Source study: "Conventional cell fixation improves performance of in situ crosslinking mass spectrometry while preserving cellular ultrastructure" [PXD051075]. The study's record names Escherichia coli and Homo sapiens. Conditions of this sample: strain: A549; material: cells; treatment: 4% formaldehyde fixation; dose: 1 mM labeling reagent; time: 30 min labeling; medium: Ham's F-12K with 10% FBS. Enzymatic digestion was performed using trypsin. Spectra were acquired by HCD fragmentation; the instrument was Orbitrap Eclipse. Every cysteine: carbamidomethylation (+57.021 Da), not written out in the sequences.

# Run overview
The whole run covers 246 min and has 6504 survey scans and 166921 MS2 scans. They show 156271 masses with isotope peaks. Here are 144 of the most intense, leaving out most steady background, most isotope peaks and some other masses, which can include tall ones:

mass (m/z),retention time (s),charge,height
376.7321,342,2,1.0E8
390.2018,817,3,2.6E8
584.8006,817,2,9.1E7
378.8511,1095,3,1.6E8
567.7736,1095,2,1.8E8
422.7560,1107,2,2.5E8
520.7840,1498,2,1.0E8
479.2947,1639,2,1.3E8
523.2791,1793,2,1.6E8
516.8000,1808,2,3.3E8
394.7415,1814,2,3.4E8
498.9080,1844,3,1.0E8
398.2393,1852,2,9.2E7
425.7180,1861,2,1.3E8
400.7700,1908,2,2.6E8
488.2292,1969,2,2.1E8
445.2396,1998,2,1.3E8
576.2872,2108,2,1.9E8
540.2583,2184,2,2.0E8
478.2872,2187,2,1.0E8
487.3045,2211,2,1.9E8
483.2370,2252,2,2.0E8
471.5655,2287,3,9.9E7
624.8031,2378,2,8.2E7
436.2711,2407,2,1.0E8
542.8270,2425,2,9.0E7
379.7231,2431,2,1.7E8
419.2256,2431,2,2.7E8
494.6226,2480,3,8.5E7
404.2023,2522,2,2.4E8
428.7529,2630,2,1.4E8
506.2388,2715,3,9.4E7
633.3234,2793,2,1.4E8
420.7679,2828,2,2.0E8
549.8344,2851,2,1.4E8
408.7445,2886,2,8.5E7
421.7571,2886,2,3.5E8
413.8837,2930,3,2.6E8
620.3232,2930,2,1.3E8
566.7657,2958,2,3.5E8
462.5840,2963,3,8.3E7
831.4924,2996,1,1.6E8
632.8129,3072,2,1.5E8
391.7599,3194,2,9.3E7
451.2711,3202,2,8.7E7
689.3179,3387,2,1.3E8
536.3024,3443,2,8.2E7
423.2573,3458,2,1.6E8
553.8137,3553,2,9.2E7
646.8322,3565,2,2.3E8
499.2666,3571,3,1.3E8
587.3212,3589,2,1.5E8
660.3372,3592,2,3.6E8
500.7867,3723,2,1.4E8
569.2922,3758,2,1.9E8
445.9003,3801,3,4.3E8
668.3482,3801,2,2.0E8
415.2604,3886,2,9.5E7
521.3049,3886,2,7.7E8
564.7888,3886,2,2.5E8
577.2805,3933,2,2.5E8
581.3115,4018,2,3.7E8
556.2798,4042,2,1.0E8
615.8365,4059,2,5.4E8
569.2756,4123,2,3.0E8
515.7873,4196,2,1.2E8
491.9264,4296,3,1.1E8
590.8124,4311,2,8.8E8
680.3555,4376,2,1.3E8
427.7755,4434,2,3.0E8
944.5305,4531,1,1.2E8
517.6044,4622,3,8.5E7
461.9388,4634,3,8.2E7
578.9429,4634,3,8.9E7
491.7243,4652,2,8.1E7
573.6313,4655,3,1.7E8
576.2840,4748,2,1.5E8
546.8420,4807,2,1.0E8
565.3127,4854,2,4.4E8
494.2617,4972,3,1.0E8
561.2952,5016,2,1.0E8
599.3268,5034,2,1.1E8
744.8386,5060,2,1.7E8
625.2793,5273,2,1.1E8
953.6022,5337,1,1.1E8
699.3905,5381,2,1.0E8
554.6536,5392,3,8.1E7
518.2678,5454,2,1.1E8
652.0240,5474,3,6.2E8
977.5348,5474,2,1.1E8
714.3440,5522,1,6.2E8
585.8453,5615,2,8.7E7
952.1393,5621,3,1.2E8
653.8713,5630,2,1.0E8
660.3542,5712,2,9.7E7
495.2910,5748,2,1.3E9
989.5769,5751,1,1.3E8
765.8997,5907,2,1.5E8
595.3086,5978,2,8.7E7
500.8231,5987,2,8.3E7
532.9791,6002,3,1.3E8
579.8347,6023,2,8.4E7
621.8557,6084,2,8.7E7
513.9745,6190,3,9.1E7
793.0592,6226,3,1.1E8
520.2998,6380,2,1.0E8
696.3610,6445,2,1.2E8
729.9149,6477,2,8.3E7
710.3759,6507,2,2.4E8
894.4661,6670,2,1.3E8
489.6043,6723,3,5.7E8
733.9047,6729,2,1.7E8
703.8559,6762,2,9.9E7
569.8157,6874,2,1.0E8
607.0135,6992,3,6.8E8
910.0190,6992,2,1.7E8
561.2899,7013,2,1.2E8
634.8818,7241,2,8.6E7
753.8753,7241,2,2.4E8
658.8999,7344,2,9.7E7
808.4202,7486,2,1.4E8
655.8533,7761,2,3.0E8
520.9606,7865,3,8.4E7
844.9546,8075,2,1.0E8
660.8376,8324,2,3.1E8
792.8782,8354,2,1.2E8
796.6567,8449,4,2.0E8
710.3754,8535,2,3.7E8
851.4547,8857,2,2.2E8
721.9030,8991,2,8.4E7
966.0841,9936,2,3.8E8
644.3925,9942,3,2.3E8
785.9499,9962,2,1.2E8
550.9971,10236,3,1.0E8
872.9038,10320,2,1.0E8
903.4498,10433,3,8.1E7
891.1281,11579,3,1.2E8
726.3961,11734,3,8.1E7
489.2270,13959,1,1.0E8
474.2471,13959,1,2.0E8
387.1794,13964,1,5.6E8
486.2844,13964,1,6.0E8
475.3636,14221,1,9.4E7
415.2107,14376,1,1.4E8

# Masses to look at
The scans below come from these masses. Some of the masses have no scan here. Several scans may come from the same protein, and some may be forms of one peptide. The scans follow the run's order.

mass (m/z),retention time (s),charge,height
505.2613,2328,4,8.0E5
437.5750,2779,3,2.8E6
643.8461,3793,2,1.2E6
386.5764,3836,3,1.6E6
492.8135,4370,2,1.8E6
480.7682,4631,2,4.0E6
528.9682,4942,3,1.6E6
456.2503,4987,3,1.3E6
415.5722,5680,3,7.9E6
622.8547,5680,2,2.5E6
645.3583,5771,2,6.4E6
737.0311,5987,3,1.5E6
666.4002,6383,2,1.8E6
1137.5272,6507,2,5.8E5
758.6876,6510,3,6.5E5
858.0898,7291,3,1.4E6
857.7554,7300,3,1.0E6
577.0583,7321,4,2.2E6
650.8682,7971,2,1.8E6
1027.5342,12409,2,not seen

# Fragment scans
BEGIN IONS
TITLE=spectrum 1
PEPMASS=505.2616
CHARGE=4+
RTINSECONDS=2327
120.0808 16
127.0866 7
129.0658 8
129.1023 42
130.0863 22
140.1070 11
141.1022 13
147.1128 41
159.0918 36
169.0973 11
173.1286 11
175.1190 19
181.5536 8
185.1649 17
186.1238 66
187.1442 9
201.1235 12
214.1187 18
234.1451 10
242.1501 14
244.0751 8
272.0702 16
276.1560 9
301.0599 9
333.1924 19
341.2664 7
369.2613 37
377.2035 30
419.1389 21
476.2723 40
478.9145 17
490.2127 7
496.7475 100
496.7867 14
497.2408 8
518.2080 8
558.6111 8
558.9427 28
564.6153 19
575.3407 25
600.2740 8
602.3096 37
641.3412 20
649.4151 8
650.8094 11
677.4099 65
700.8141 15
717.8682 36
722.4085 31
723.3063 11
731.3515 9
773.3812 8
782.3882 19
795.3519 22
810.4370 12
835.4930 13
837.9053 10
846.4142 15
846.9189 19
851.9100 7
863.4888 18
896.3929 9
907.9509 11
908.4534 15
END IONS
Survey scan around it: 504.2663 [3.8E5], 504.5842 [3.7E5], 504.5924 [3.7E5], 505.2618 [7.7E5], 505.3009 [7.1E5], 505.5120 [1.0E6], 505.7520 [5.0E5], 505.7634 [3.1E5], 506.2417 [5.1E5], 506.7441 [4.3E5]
Putative IDs:
- NVIQEPRPCGGPHTAVGTK	90%
Fragment ions:
129.1023: y1-18
130.0863: y1-17
147.1128: y1
186.1238: a2
214.1187: b2
478.9145: y14^3
564.6153: y16^3
602.3096: y17^3
717.8682: y14^2
773.3812: y15-18^2
782.3882: y15^2
837.9053: y16-17^2
846.4142: y16^2
846.9189: y16^2+i
Probable co-eluting peptide: RVLPPNWK (2+, m/z 505.30): y2 333.1924, b3 369.2613, y5 641.3412, b6 677.4099, b7 863.4888

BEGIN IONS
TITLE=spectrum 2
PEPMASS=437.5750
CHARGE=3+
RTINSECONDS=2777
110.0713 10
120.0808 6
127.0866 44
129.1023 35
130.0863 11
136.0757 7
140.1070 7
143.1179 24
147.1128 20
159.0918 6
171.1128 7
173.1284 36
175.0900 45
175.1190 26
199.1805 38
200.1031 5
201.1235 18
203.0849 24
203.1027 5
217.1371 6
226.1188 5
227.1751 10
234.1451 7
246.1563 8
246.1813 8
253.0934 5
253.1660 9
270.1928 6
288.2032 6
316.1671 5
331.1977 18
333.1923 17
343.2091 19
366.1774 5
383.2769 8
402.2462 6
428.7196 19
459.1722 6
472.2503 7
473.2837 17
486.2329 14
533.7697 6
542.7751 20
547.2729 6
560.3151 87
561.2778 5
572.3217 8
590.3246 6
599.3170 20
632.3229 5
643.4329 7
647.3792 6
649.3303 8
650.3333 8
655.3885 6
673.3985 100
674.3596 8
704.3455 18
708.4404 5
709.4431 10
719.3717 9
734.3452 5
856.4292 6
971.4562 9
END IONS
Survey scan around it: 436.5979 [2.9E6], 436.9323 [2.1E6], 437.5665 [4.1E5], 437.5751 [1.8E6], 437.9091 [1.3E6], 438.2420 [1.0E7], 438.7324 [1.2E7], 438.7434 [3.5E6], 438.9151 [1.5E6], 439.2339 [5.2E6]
Putative IDs:
- ILLDHEKEWK	99%
Fragment ions:
110.0713: imm(H)
129.1023: y1-18
130.0863: y1-17
147.1128: y1
159.0918: imm(W)
199.1805: a2
227.1751: b2
316.1671: y2-17
333.1923: y2
366.1774: LDH internal
428.7196: y6^2
486.2329: y7^2
533.7697: y8-18^2
542.7751: y8^2
572.3217: y4-18
590.3246: y4
599.3170: y9^2
719.3717: y5
856.4292: y6
971.4562: y7
Probable co-eluting peptide: LRLPLDKEPAR (3+, m/z 436.60): y1 175.1190, y2 246.1563, b2 270.1928, y3 343.2091, b3 383.2769, y4 472.2503, b6 708.4404

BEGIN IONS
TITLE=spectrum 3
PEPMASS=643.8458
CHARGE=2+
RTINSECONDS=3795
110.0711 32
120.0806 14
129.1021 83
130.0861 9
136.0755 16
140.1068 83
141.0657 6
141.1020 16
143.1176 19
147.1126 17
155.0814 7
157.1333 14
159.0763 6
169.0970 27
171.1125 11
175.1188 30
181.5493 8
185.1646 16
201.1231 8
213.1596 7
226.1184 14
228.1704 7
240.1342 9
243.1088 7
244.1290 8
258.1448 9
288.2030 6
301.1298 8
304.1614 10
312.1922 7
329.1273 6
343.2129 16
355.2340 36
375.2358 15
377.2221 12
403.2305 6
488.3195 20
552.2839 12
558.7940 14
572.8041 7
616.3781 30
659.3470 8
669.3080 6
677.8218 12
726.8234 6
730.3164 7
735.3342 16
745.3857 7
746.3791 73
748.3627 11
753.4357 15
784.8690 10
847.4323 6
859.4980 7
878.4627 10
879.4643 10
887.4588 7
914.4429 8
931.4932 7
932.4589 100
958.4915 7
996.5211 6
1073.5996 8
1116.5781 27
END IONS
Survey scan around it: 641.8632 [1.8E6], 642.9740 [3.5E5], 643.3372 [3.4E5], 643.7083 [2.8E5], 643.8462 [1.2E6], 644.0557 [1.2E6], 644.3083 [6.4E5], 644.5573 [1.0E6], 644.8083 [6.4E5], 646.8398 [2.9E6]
Putative IDs:
- AVK[Propionyl]WSQQVER	90%
Fragment ions:
143.1176: a2
171.1125: b2
175.1188: y1
304.1614: y2
355.2340: b3
403.2305: y3
558.7940: y8^2
659.3470: y5
746.3791: y6
914.4429: y7-18
932.4589: y7
1116.5781: y8

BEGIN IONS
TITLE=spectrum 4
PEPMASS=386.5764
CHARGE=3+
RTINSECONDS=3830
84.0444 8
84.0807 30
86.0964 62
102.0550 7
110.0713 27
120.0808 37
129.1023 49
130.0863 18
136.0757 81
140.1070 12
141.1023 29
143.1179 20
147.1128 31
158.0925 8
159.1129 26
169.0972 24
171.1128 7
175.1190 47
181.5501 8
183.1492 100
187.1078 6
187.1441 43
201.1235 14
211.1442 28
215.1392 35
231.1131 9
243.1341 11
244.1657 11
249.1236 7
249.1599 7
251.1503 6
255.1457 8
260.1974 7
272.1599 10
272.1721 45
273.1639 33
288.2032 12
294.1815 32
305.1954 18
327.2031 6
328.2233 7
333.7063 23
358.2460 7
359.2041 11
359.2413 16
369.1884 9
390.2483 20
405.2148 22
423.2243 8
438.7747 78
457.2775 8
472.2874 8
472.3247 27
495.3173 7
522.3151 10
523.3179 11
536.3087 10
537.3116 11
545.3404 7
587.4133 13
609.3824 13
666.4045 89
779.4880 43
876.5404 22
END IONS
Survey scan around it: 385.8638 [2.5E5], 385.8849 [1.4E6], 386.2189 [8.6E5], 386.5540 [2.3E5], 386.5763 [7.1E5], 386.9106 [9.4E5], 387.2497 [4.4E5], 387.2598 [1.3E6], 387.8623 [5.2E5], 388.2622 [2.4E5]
Putative IDs:
- APLPLGHIK[Propionyl]R	90%
Fragment ions:
86.0964: imm(L/I)
110.0713: imm(H)
141.1023: a2
158.0925: y1-17
169.0972: b2
175.1190: y1
305.1954: y4^2
333.7063: y5^2
359.2413: y2
390.2483: y6^2
438.7747: y7^2
472.3247: y3
495.3173: y8^2
609.3824: y4
666.4045: y5
779.4880: y6
876.5404: y7

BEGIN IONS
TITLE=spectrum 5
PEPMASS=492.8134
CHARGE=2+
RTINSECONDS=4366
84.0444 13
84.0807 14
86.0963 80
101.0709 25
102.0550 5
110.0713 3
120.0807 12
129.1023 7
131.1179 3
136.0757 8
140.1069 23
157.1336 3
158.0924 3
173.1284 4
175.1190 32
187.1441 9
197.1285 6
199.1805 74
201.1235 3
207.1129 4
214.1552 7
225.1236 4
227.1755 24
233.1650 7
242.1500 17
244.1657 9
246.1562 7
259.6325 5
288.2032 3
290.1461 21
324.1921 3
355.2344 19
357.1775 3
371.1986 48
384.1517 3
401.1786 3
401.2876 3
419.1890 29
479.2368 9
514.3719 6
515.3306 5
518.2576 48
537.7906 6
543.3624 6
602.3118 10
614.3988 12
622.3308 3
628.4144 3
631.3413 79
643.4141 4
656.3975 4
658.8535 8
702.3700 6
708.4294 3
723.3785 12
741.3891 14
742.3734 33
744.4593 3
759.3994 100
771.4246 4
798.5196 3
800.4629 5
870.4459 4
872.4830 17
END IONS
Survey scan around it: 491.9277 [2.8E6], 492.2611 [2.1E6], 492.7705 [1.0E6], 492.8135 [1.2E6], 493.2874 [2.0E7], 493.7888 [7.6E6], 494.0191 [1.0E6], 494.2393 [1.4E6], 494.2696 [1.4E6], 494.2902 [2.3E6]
Putative IDs:
- LAGLSAALLR	70%
Fragment ions:
86.0963: imm(L/I)
157.1336: a2
158.0924: y1-17
175.1190: y1
214.1552: a3
242.1500: b3
288.2032: y2
355.2344: b4
401.2876: y3
543.3624: y5

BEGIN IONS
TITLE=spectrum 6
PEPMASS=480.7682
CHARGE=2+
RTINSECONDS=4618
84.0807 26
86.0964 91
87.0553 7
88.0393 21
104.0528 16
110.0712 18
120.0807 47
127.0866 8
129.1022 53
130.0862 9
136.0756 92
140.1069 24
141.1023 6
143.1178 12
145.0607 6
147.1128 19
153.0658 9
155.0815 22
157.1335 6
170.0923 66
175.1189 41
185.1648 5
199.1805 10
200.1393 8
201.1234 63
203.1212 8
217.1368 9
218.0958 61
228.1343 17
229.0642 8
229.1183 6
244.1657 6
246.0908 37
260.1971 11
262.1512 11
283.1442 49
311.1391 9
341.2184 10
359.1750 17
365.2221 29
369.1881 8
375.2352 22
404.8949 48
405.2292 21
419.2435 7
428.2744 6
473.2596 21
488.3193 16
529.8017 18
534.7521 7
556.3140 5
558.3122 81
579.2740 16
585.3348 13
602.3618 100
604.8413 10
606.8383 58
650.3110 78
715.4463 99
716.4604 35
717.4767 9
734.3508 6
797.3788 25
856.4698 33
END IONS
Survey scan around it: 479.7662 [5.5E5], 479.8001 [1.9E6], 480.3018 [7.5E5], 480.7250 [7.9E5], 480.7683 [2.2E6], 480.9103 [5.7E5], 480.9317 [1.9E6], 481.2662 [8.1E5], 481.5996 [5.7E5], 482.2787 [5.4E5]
Putative IDs:
- NMINIISR	99%
Fragment ions:
86.0964: imm(L/I)
87.0553: a1
104.0528: imm(M)
175.1189: y1
218.0958: a2
229.0642: b2-17
246.0908: b2
262.1512: y2
341.2184: INI internal
359.1750: b3
375.2352: y3
488.3193: y4
585.3348: y5-17
602.3618: y5
715.4463: y6
Probable co-eluting peptide: YFACLMR (2+, m/z 480.73): b2 311.1391, y3 419.2435, y4 579.2740, y5 650.3110, y6 797.3788

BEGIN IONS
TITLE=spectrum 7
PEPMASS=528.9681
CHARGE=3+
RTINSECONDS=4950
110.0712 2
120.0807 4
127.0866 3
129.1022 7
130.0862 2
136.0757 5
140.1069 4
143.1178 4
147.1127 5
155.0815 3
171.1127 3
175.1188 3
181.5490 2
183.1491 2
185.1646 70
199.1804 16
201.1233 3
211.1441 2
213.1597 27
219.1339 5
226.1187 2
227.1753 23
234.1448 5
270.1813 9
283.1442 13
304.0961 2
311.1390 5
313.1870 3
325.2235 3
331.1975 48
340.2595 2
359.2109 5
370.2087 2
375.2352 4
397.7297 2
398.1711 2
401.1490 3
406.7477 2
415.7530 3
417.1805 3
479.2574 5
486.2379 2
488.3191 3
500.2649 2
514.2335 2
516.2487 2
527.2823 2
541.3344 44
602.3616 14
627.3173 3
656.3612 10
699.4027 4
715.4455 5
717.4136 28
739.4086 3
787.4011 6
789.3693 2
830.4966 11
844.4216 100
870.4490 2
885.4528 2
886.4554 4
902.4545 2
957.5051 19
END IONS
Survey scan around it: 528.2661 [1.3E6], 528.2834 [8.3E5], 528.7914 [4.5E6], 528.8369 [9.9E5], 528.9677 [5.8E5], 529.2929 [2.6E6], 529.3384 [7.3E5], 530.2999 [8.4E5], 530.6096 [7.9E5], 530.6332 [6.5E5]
Putative IDs:
- NKPTK[Propionyl]NMINIISR	35%
Fragment ions:
175.1188: y1
226.1187: b2-17
313.1870: b5^2
370.2087: b6^2
375.2352: y3
488.3191: y4
602.3616: y5
715.4455: y6
739.4086: b6
870.4490: b7

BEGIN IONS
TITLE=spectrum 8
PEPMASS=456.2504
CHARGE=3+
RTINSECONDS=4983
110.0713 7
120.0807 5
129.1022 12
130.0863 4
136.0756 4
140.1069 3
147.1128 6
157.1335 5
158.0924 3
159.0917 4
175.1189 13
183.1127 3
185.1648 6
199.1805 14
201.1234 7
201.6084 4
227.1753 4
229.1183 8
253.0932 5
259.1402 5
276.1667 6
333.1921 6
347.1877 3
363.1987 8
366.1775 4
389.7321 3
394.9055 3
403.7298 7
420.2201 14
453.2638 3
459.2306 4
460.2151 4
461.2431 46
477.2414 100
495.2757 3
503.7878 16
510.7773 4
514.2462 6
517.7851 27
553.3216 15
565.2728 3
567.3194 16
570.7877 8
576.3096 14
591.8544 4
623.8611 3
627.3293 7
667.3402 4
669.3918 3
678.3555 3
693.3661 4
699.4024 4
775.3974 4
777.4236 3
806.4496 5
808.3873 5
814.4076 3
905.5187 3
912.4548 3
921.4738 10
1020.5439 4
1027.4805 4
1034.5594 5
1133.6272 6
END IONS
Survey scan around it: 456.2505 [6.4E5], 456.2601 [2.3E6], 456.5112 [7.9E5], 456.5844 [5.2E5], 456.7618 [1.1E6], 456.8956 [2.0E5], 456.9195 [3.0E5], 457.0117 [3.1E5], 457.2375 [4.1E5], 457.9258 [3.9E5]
Compared with scan 2, the neutral mass is about 56.03 Da heavier. The peaks in common include that scan's b2, y1 and y2. Shifted by that mass, divided by the ion's charge: that scan's y5 to 775.3974, y6 to 912.4548, y7 to 1027.4805, y7^2 to 514.2462, y8^2 to 570.7877.
Putative IDs:
- ILLDHEK[Propionyl]EWK	70%
Fragment ions:
110.0713: imm(H)
129.1022: y1-18
130.0863: y1-17
147.1128: y1
159.0917: imm(W)
199.1805: a2
227.1753: b2
333.1921: y2
366.1775: LDH internal
514.2462: y7^2
570.7877: y8^2
627.3293: y9^2
775.3974: y5
912.4548: y6
1027.4805: y7
1034.5594: b8

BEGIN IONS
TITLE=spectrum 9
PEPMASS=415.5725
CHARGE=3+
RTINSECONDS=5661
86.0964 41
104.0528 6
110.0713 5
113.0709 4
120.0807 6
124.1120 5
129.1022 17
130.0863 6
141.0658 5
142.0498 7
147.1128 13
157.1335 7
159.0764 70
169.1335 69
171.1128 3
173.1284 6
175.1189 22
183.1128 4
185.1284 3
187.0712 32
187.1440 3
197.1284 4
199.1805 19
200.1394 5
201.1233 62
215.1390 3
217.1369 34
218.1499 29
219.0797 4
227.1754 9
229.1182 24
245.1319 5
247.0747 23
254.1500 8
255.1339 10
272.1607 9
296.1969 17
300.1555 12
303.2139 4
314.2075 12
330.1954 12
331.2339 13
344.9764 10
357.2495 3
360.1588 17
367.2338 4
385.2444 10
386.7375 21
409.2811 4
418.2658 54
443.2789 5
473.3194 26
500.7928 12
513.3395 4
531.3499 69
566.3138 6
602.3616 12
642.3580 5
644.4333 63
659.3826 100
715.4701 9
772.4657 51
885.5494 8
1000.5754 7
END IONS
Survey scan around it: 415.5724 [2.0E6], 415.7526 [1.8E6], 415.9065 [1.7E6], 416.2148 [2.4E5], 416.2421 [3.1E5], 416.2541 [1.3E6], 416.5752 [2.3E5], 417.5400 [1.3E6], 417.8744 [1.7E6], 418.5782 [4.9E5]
Putative IDs:
- LMDLLGEGLKR	99%
Fragment ions:
86.0964: imm(L/I)
104.0528: imm(M)
175.1189: y1
200.1394: y3-17^2
217.1369: a2
245.1319: b2
300.1555: LGE internal
303.2139: y2
330.1954: y6^2
360.1588: b3
386.7375: y7^2
443.2789: y8^2
473.3194: y4
500.7928: y9^2
566.3138: y10^2
602.3616: y5
642.3580: y6-17
659.3826: y6
772.4657: y7
885.5494: y8
1000.5754: y9

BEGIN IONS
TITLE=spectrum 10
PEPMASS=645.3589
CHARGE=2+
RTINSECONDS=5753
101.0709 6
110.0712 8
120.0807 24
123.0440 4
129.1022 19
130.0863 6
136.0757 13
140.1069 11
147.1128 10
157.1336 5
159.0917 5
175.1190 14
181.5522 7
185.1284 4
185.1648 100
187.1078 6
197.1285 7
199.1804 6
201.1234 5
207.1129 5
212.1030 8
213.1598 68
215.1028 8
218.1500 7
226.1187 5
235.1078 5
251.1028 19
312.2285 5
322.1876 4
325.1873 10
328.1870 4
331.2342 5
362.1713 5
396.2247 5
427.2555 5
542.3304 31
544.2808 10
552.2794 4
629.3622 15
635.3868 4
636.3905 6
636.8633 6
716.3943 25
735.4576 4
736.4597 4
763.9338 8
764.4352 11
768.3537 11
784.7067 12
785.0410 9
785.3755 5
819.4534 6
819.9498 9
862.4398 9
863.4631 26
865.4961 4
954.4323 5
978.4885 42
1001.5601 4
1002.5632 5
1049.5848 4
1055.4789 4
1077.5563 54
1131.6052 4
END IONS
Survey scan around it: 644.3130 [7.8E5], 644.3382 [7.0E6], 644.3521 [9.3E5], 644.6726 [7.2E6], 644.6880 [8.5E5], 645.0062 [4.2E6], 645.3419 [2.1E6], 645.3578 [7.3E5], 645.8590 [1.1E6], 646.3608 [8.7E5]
Putative IDs:
- VIVDFSSPNIAK	99%
Fragment ions:
120.0807: imm(F)
129.1022: y1-18
130.0863: y1-17
147.1128: y1
157.1336: IA-28 internal
185.1284: IA internal
185.1648: a2
187.1078: VD-28 internal
201.1234: y2-17
207.1129: FS-28 internal
212.1030: PN internal
213.1598: b2
215.1028: VD internal
218.1500: y2
235.1078: FS internal
312.2285: b3
325.1873: PNI internal
328.1870: IVD internal
331.2342: y3
362.1713: VDF internal
396.2247: PNIA internal
427.2555: b4
542.3304: y5
629.3622: y6
716.3943: y7
863.4631: y8
978.4885: y9
1077.5563: y10

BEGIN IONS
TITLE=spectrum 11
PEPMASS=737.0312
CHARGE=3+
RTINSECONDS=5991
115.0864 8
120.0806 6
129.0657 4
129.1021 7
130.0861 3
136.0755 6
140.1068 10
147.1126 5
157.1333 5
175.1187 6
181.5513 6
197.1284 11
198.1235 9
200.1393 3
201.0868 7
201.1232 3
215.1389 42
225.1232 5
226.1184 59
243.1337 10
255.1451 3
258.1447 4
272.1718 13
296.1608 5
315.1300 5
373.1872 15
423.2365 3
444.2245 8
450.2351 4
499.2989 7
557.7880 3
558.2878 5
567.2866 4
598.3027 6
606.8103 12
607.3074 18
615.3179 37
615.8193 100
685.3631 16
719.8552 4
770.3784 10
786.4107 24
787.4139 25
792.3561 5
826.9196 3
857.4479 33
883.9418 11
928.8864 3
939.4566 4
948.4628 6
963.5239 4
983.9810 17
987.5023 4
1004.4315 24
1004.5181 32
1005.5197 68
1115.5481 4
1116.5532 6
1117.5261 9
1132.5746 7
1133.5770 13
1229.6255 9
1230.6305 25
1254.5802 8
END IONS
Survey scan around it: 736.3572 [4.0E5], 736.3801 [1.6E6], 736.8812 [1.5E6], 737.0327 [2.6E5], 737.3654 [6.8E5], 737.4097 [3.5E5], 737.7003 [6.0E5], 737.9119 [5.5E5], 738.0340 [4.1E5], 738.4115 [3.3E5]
Putative IDs:
- EIAENITK[Propionyl]HLPDNECIEK	90%
Fragment ions:
129.1021: y1-18
130.0861: y1-17
147.1126: y1
215.1389: a2
225.1232: b2-18
243.1337: b2
258.1447: y2-18
296.1608: b3-18
315.1300: AEN internal
423.2365: TK[Propionyl]H internal
719.8552: y11^2
770.3784: y12^2
792.3561: y6
826.9196: y13^2
883.9418: y14^2
939.4566: y15-18^2
948.4628: y15^2
983.9810: y16^2
1004.4315: y8
1117.5261: y9
1254.5802: y10

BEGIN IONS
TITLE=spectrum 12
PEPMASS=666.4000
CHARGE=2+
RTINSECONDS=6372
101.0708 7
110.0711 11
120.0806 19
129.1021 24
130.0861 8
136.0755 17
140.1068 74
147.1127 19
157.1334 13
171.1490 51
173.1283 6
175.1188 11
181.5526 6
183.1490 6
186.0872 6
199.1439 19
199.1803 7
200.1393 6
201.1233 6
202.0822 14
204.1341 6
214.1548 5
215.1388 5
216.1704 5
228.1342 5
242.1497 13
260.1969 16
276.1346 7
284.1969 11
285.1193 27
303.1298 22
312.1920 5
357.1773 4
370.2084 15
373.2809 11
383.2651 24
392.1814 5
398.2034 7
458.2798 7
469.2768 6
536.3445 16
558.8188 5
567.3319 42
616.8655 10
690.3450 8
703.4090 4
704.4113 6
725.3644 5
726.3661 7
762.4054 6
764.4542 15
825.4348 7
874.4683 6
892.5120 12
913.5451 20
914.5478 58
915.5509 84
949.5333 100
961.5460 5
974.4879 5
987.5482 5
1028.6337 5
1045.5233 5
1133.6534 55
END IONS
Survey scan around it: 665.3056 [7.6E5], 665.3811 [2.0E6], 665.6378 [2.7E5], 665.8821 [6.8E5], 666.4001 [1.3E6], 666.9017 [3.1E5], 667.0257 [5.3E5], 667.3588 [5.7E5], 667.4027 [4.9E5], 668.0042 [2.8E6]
Putative IDs:
- VVK[Propionyl]GQVEYLLK	90%
Fragment ions:
101.0708: imm(Q)
129.1021: y1-18
130.0861: y1-17
136.0755: imm(Y)
147.1127: y1
171.1490: a2
186.0872: GQ internal
199.1439: b2
200.1393: QV-28 internal
214.1548: K[Propionyl]G-28 internal
228.1342: QV internal
242.1497: K[Propionyl]G internal
260.1969: y2
284.1969: VK[Propionyl] internal
357.1773: QVE internal
370.2084: K[Propionyl]GQ internal
373.2809: y3
383.2651: b3
392.1814: VEY internal
469.2768: VK[Propionyl]GQ internal
536.3445: y4
558.8188: y9-17^2
567.3319: y9^2
616.8655: y10^2
764.4542: y6
892.5120: y7
949.5333: y8
1133.6534: y9

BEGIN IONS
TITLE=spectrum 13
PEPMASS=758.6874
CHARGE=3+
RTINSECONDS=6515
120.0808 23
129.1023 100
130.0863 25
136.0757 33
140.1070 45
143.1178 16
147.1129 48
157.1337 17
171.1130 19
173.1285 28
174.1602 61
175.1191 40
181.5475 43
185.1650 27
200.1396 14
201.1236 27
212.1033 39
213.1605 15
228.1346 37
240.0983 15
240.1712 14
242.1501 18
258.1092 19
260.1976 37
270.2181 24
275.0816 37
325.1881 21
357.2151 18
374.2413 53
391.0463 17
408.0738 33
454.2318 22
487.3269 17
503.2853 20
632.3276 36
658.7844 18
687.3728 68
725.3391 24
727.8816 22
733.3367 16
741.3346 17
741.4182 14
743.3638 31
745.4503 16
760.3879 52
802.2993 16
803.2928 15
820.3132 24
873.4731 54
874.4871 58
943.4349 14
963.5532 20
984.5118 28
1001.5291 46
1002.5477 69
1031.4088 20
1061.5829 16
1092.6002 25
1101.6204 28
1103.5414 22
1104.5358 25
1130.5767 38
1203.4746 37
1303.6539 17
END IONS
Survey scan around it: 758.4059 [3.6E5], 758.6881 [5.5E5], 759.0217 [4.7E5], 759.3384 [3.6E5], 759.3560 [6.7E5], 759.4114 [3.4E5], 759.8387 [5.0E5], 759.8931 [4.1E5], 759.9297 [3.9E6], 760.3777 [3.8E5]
Putative IDs:
- NCGCLGASPNLEQLQEENLK	99%
Fragment ions:
129.1023: y1-18
130.0863: y1-17
147.1129: y1
242.1501: LGA internal
260.1976: y2
275.0816: b2
325.1881: PNL internal
357.2151: y3-17
374.2413: y3
454.2318: PNLE internal
503.2853: y4
632.3276: y5
727.8816: y12^2
743.3638: y6-17
760.3879: y6
802.2993: b8-18
803.2928: b8-17
820.3132: b8
873.4731: y7
984.5118: y8-17
1001.5291: y8
1031.4088: b10
1130.5767: y9

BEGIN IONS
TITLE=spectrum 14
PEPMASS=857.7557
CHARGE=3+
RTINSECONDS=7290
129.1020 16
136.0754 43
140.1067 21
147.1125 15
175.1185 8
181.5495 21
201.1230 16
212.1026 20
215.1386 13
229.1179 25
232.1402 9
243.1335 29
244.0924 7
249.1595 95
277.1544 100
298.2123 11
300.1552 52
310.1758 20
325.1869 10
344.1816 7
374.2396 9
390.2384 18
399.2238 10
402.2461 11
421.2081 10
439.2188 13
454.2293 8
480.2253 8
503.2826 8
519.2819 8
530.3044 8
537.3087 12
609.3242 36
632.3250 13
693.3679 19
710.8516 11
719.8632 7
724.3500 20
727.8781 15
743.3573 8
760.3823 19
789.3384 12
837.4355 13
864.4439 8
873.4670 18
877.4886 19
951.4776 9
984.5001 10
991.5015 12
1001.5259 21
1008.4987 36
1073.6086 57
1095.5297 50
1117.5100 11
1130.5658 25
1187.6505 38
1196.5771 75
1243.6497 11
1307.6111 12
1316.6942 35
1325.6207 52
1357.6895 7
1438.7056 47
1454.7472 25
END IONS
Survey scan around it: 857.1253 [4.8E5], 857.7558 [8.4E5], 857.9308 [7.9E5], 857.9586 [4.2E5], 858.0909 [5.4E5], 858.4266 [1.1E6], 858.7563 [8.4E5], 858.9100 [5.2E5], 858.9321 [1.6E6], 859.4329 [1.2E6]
Compared with scan 13, the neutral mass is about 297.20 Da heavier. Shared peaks include that scan's y3, y4, y5, y6, y7, y8, y9 and y12^2. Moved by the same mass: that scan's b8 to 1117.5100 (b10 here).
Putative IDs:
- LK[Propionyl]NCGCLGASPNLEQLQEENLK	90%
Fragment ions:
129.1020: y1-18
147.1125: y1
298.2123: b2
325.1869: PNL internal
374.2396: y3
454.2293: PNLE internal
480.2253: b8^2
503.2826: y4
632.3250: y5
727.8781: y12^2
743.3573: y6-17
760.3823: y6
789.3384: b6
873.4670: y7
984.5001: y8-17
1001.5259: y8
1117.5100: b10
1130.5658: y9
1243.6497: y10
1357.6895: y11
1454.7472: y12

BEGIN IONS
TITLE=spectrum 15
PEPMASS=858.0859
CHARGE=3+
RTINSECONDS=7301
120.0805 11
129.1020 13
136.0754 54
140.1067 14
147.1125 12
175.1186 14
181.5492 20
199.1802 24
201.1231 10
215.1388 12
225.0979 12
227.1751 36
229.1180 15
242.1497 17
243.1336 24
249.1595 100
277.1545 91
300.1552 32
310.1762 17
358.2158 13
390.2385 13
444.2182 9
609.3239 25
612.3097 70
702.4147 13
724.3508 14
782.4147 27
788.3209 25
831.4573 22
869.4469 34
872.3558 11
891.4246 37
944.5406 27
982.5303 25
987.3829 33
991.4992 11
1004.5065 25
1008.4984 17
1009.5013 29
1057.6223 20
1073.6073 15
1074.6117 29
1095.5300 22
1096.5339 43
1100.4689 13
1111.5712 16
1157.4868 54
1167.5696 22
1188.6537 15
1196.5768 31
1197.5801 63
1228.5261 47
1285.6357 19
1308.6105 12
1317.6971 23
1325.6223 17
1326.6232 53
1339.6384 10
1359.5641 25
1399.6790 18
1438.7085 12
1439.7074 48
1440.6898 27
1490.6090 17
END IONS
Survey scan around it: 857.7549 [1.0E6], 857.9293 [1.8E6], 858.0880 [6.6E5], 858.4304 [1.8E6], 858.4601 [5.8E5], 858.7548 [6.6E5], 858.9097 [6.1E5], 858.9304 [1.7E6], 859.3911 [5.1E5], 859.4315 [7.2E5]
Putative IDs:
- LKNCGCLGASPNLEQLQEENLK[Propionyl] isolated at M+1	15%
- LK[Propionyl]NCGCLGASPNLEQLQEEN[Deamidated]LK	5%
- LK[Propionyl]NCGCLGASPN[Deamidated]LEQLQEENLK	5%
Fragment ions (best match):
991.4992: y17-17^2

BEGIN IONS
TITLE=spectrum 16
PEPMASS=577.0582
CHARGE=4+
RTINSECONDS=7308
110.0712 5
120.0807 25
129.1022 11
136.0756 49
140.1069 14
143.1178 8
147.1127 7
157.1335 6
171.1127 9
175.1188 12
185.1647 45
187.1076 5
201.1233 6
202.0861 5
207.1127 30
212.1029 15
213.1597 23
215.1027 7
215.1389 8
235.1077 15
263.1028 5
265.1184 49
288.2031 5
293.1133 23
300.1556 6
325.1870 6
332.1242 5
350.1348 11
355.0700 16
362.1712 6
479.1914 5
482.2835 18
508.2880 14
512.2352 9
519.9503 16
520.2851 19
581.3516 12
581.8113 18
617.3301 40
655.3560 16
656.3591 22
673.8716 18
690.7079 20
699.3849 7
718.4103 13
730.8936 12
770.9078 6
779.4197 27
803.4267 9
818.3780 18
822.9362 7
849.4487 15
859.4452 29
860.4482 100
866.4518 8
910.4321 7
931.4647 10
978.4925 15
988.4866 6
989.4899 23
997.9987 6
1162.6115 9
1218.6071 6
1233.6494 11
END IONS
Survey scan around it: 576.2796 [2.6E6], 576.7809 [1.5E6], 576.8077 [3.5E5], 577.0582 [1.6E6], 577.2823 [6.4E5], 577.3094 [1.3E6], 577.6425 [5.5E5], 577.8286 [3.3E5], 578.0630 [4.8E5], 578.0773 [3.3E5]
Compared with scan 10, this peptide measures about 1015.50 Da heavier. The peaks in common include scan 10's b2. Moved by the same mass: that scan's y1 to 1162.6115 (y9 here), y2 to 1233.6494 (y10 here).
Putative IDs:
- VIVDFSSPNIAK[Propionyl]EMHVGHLR	90%
Fragment ions:
110.0712: imm(H)
120.0807: imm(F)
175.1188: y1
185.1647: a2
213.1597: b2
288.2031: y2
325.1870: PNI internal
332.1242: DFS-18 internal
350.1348: DFS internal
362.1712: VDF internal
482.2835: y4
519.9503: y13^3
520.2851: y13^3+i
581.3516: y5
581.8113: y9^2
617.3301: y10^2
655.3560: b12-18^2
673.8716: y11^2
718.4103: y6
730.8936: y12^2
770.9078: y13-17^2
779.4197: y13^2
822.9362: y14^2
849.4487: y7
866.4518: y15^2
931.4647: y16-17^2
978.4925: y8
988.4866: y17-18^2
1162.6115: y9
1233.6494: y10

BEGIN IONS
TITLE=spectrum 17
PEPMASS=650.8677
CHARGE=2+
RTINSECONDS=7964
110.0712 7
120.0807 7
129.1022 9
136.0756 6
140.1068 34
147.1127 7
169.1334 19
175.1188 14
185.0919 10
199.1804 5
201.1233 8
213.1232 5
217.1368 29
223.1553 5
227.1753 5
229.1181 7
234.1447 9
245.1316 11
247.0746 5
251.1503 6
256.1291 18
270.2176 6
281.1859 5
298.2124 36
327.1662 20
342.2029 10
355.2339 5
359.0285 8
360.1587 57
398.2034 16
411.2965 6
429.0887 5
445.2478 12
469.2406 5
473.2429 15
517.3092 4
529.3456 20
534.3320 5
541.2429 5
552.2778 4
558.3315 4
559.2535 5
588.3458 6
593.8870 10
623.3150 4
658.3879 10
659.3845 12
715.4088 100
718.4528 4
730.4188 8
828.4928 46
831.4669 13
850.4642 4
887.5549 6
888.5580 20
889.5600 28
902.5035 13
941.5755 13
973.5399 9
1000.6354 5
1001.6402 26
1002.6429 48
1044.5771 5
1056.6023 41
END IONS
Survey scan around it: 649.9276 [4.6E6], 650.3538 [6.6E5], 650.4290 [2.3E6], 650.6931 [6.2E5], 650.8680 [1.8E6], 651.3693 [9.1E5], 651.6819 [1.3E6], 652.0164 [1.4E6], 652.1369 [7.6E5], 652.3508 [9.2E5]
Relative to scan 9, the neutral mass is about 56.03 Da heavier. The peaks in common include scan 9's b2, b3 and y1. Shifted by that mass: that scan's y4 to 529.3456, y5 to 658.3879, y6 to 715.4088, y7 to 828.4928, y8 to 941.5755.
Putative IDs:
- LMDLLGEGLK[Propionyl]R	90%
Fragment ions:
175.1188: y1
217.1368: a2
245.1316: b2
342.2029: DLL internal
355.2339: GLK[Propionyl] internal
360.1587: b3
445.2478: a4
473.2429: b4
529.3456: y4
658.3879: y5
715.4088: y6
828.4928: y7
941.5755: y8
1056.6023: y9

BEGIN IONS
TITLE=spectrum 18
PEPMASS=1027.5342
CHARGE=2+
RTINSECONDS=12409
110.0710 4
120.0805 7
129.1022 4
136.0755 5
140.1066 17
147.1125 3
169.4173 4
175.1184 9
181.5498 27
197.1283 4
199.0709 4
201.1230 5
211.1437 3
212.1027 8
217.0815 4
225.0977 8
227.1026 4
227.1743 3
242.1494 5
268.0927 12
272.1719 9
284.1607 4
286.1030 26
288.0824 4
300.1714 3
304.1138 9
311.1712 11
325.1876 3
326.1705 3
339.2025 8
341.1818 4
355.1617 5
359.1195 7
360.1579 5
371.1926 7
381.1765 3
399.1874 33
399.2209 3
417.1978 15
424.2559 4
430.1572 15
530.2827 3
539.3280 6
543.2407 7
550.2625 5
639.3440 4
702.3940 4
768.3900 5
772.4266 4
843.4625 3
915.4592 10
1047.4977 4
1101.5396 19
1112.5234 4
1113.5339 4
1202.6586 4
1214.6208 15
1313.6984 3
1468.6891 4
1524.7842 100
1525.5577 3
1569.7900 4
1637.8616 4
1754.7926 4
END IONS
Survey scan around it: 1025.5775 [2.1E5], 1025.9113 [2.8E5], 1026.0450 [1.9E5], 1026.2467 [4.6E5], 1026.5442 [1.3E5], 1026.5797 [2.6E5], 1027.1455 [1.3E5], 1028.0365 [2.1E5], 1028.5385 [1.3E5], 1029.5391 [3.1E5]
Putative IDs:
- DTSLIPNVLWFEYTVTR	99%
Fragment ions:
120.0805: imm(F)
136.0755: imm(Y)
175.1184: y1
199.0709: b2-18
201.1230: SL internal
211.1437: IP internal
212.1027: PN internal
217.0815: b2
227.1743: LI internal
286.1030: b3-18
300.1714: LW internal
304.1138: b3
311.1712: PNV internal
325.1876: IPN internal
399.1874: b4-18
417.1978: b4
424.2559: IPNV internal
530.2827: b5
639.3440: y5
768.3900: y6
915.4592: y7
1101.5396: y8
1214.6208: y9
1313.6984: y10
1524.7842: y12
1637.8616: y13

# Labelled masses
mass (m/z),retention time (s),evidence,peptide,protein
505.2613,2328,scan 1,NVIQEPRPCGGPHTAVGTK,DOLPP1
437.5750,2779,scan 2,ILLDHEKEWK,RARS1
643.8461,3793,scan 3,AVK[Propionyl]WSQQVER,TMEM41B
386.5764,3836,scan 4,APLPLGHIK[Propionyl]R,LTA4H
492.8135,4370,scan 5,LAGLSAALLR (uncertain),"ALDH5A1, if the peptide is right"
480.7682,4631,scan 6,NMINIISR,RARS1
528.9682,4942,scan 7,NKPTK[Propionyl]NMINIISR (only a guess),"RARS1, if the peptide is right"
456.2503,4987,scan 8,ILLDHEK[Propionyl]EWK (uncertain),"RARS1, if the peptide is right"
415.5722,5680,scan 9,LMDLLGEGLKR,RARS1
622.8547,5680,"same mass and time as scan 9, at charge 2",LMDLLGEGLKR,RARS1
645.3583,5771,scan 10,VIVDFSSPNIAK,RARS1
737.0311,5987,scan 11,EIAENITK[Propionyl]HLPDNECIEK,RARS1
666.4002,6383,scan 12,VVK[Propionyl]GQVEYLLK,CBX5
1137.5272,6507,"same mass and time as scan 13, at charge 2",NCGCLGASPNLEQLQEENLK,RARS1
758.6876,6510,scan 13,NCGCLGASPNLEQLQEENLK,RARS1
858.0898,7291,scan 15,LKNCGCLGASPNLEQLQEENLK[Propionyl] isolated at M+1 (only a guess),"RARS1, if the peptide is right"
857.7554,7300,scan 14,LK[Propionyl]NCGCLGASPNLEQLQEENLK,RARS1
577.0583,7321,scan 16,VIVDFSSPNIAK[Propionyl]EMHVGHLR,RARS1
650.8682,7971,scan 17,LMDLLGEGLK[Propionyl]R,RARS1
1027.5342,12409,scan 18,DTSLIPNVLWFEYTVTR,DOLPP1

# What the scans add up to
- Scans 1 and 18: 2 peptides of Dolichyldiphosphatase 1 (DOLPP1, Q86YN1). These scans cover residues 78-96 and 207-223 of its 238 residues.
- Scans 2, 6, 9, 10, 11, 13, 14, 16 and 17: 8 peptides of Arginine--tRNA ligase, cytoplasmic (RARS1, P54136). These scans cover residues 29-50, 72-79, 136-153, 194-213, 462-472 and 564-573 of its 660 residues. Scans 7, 8 and 15 may belong here too.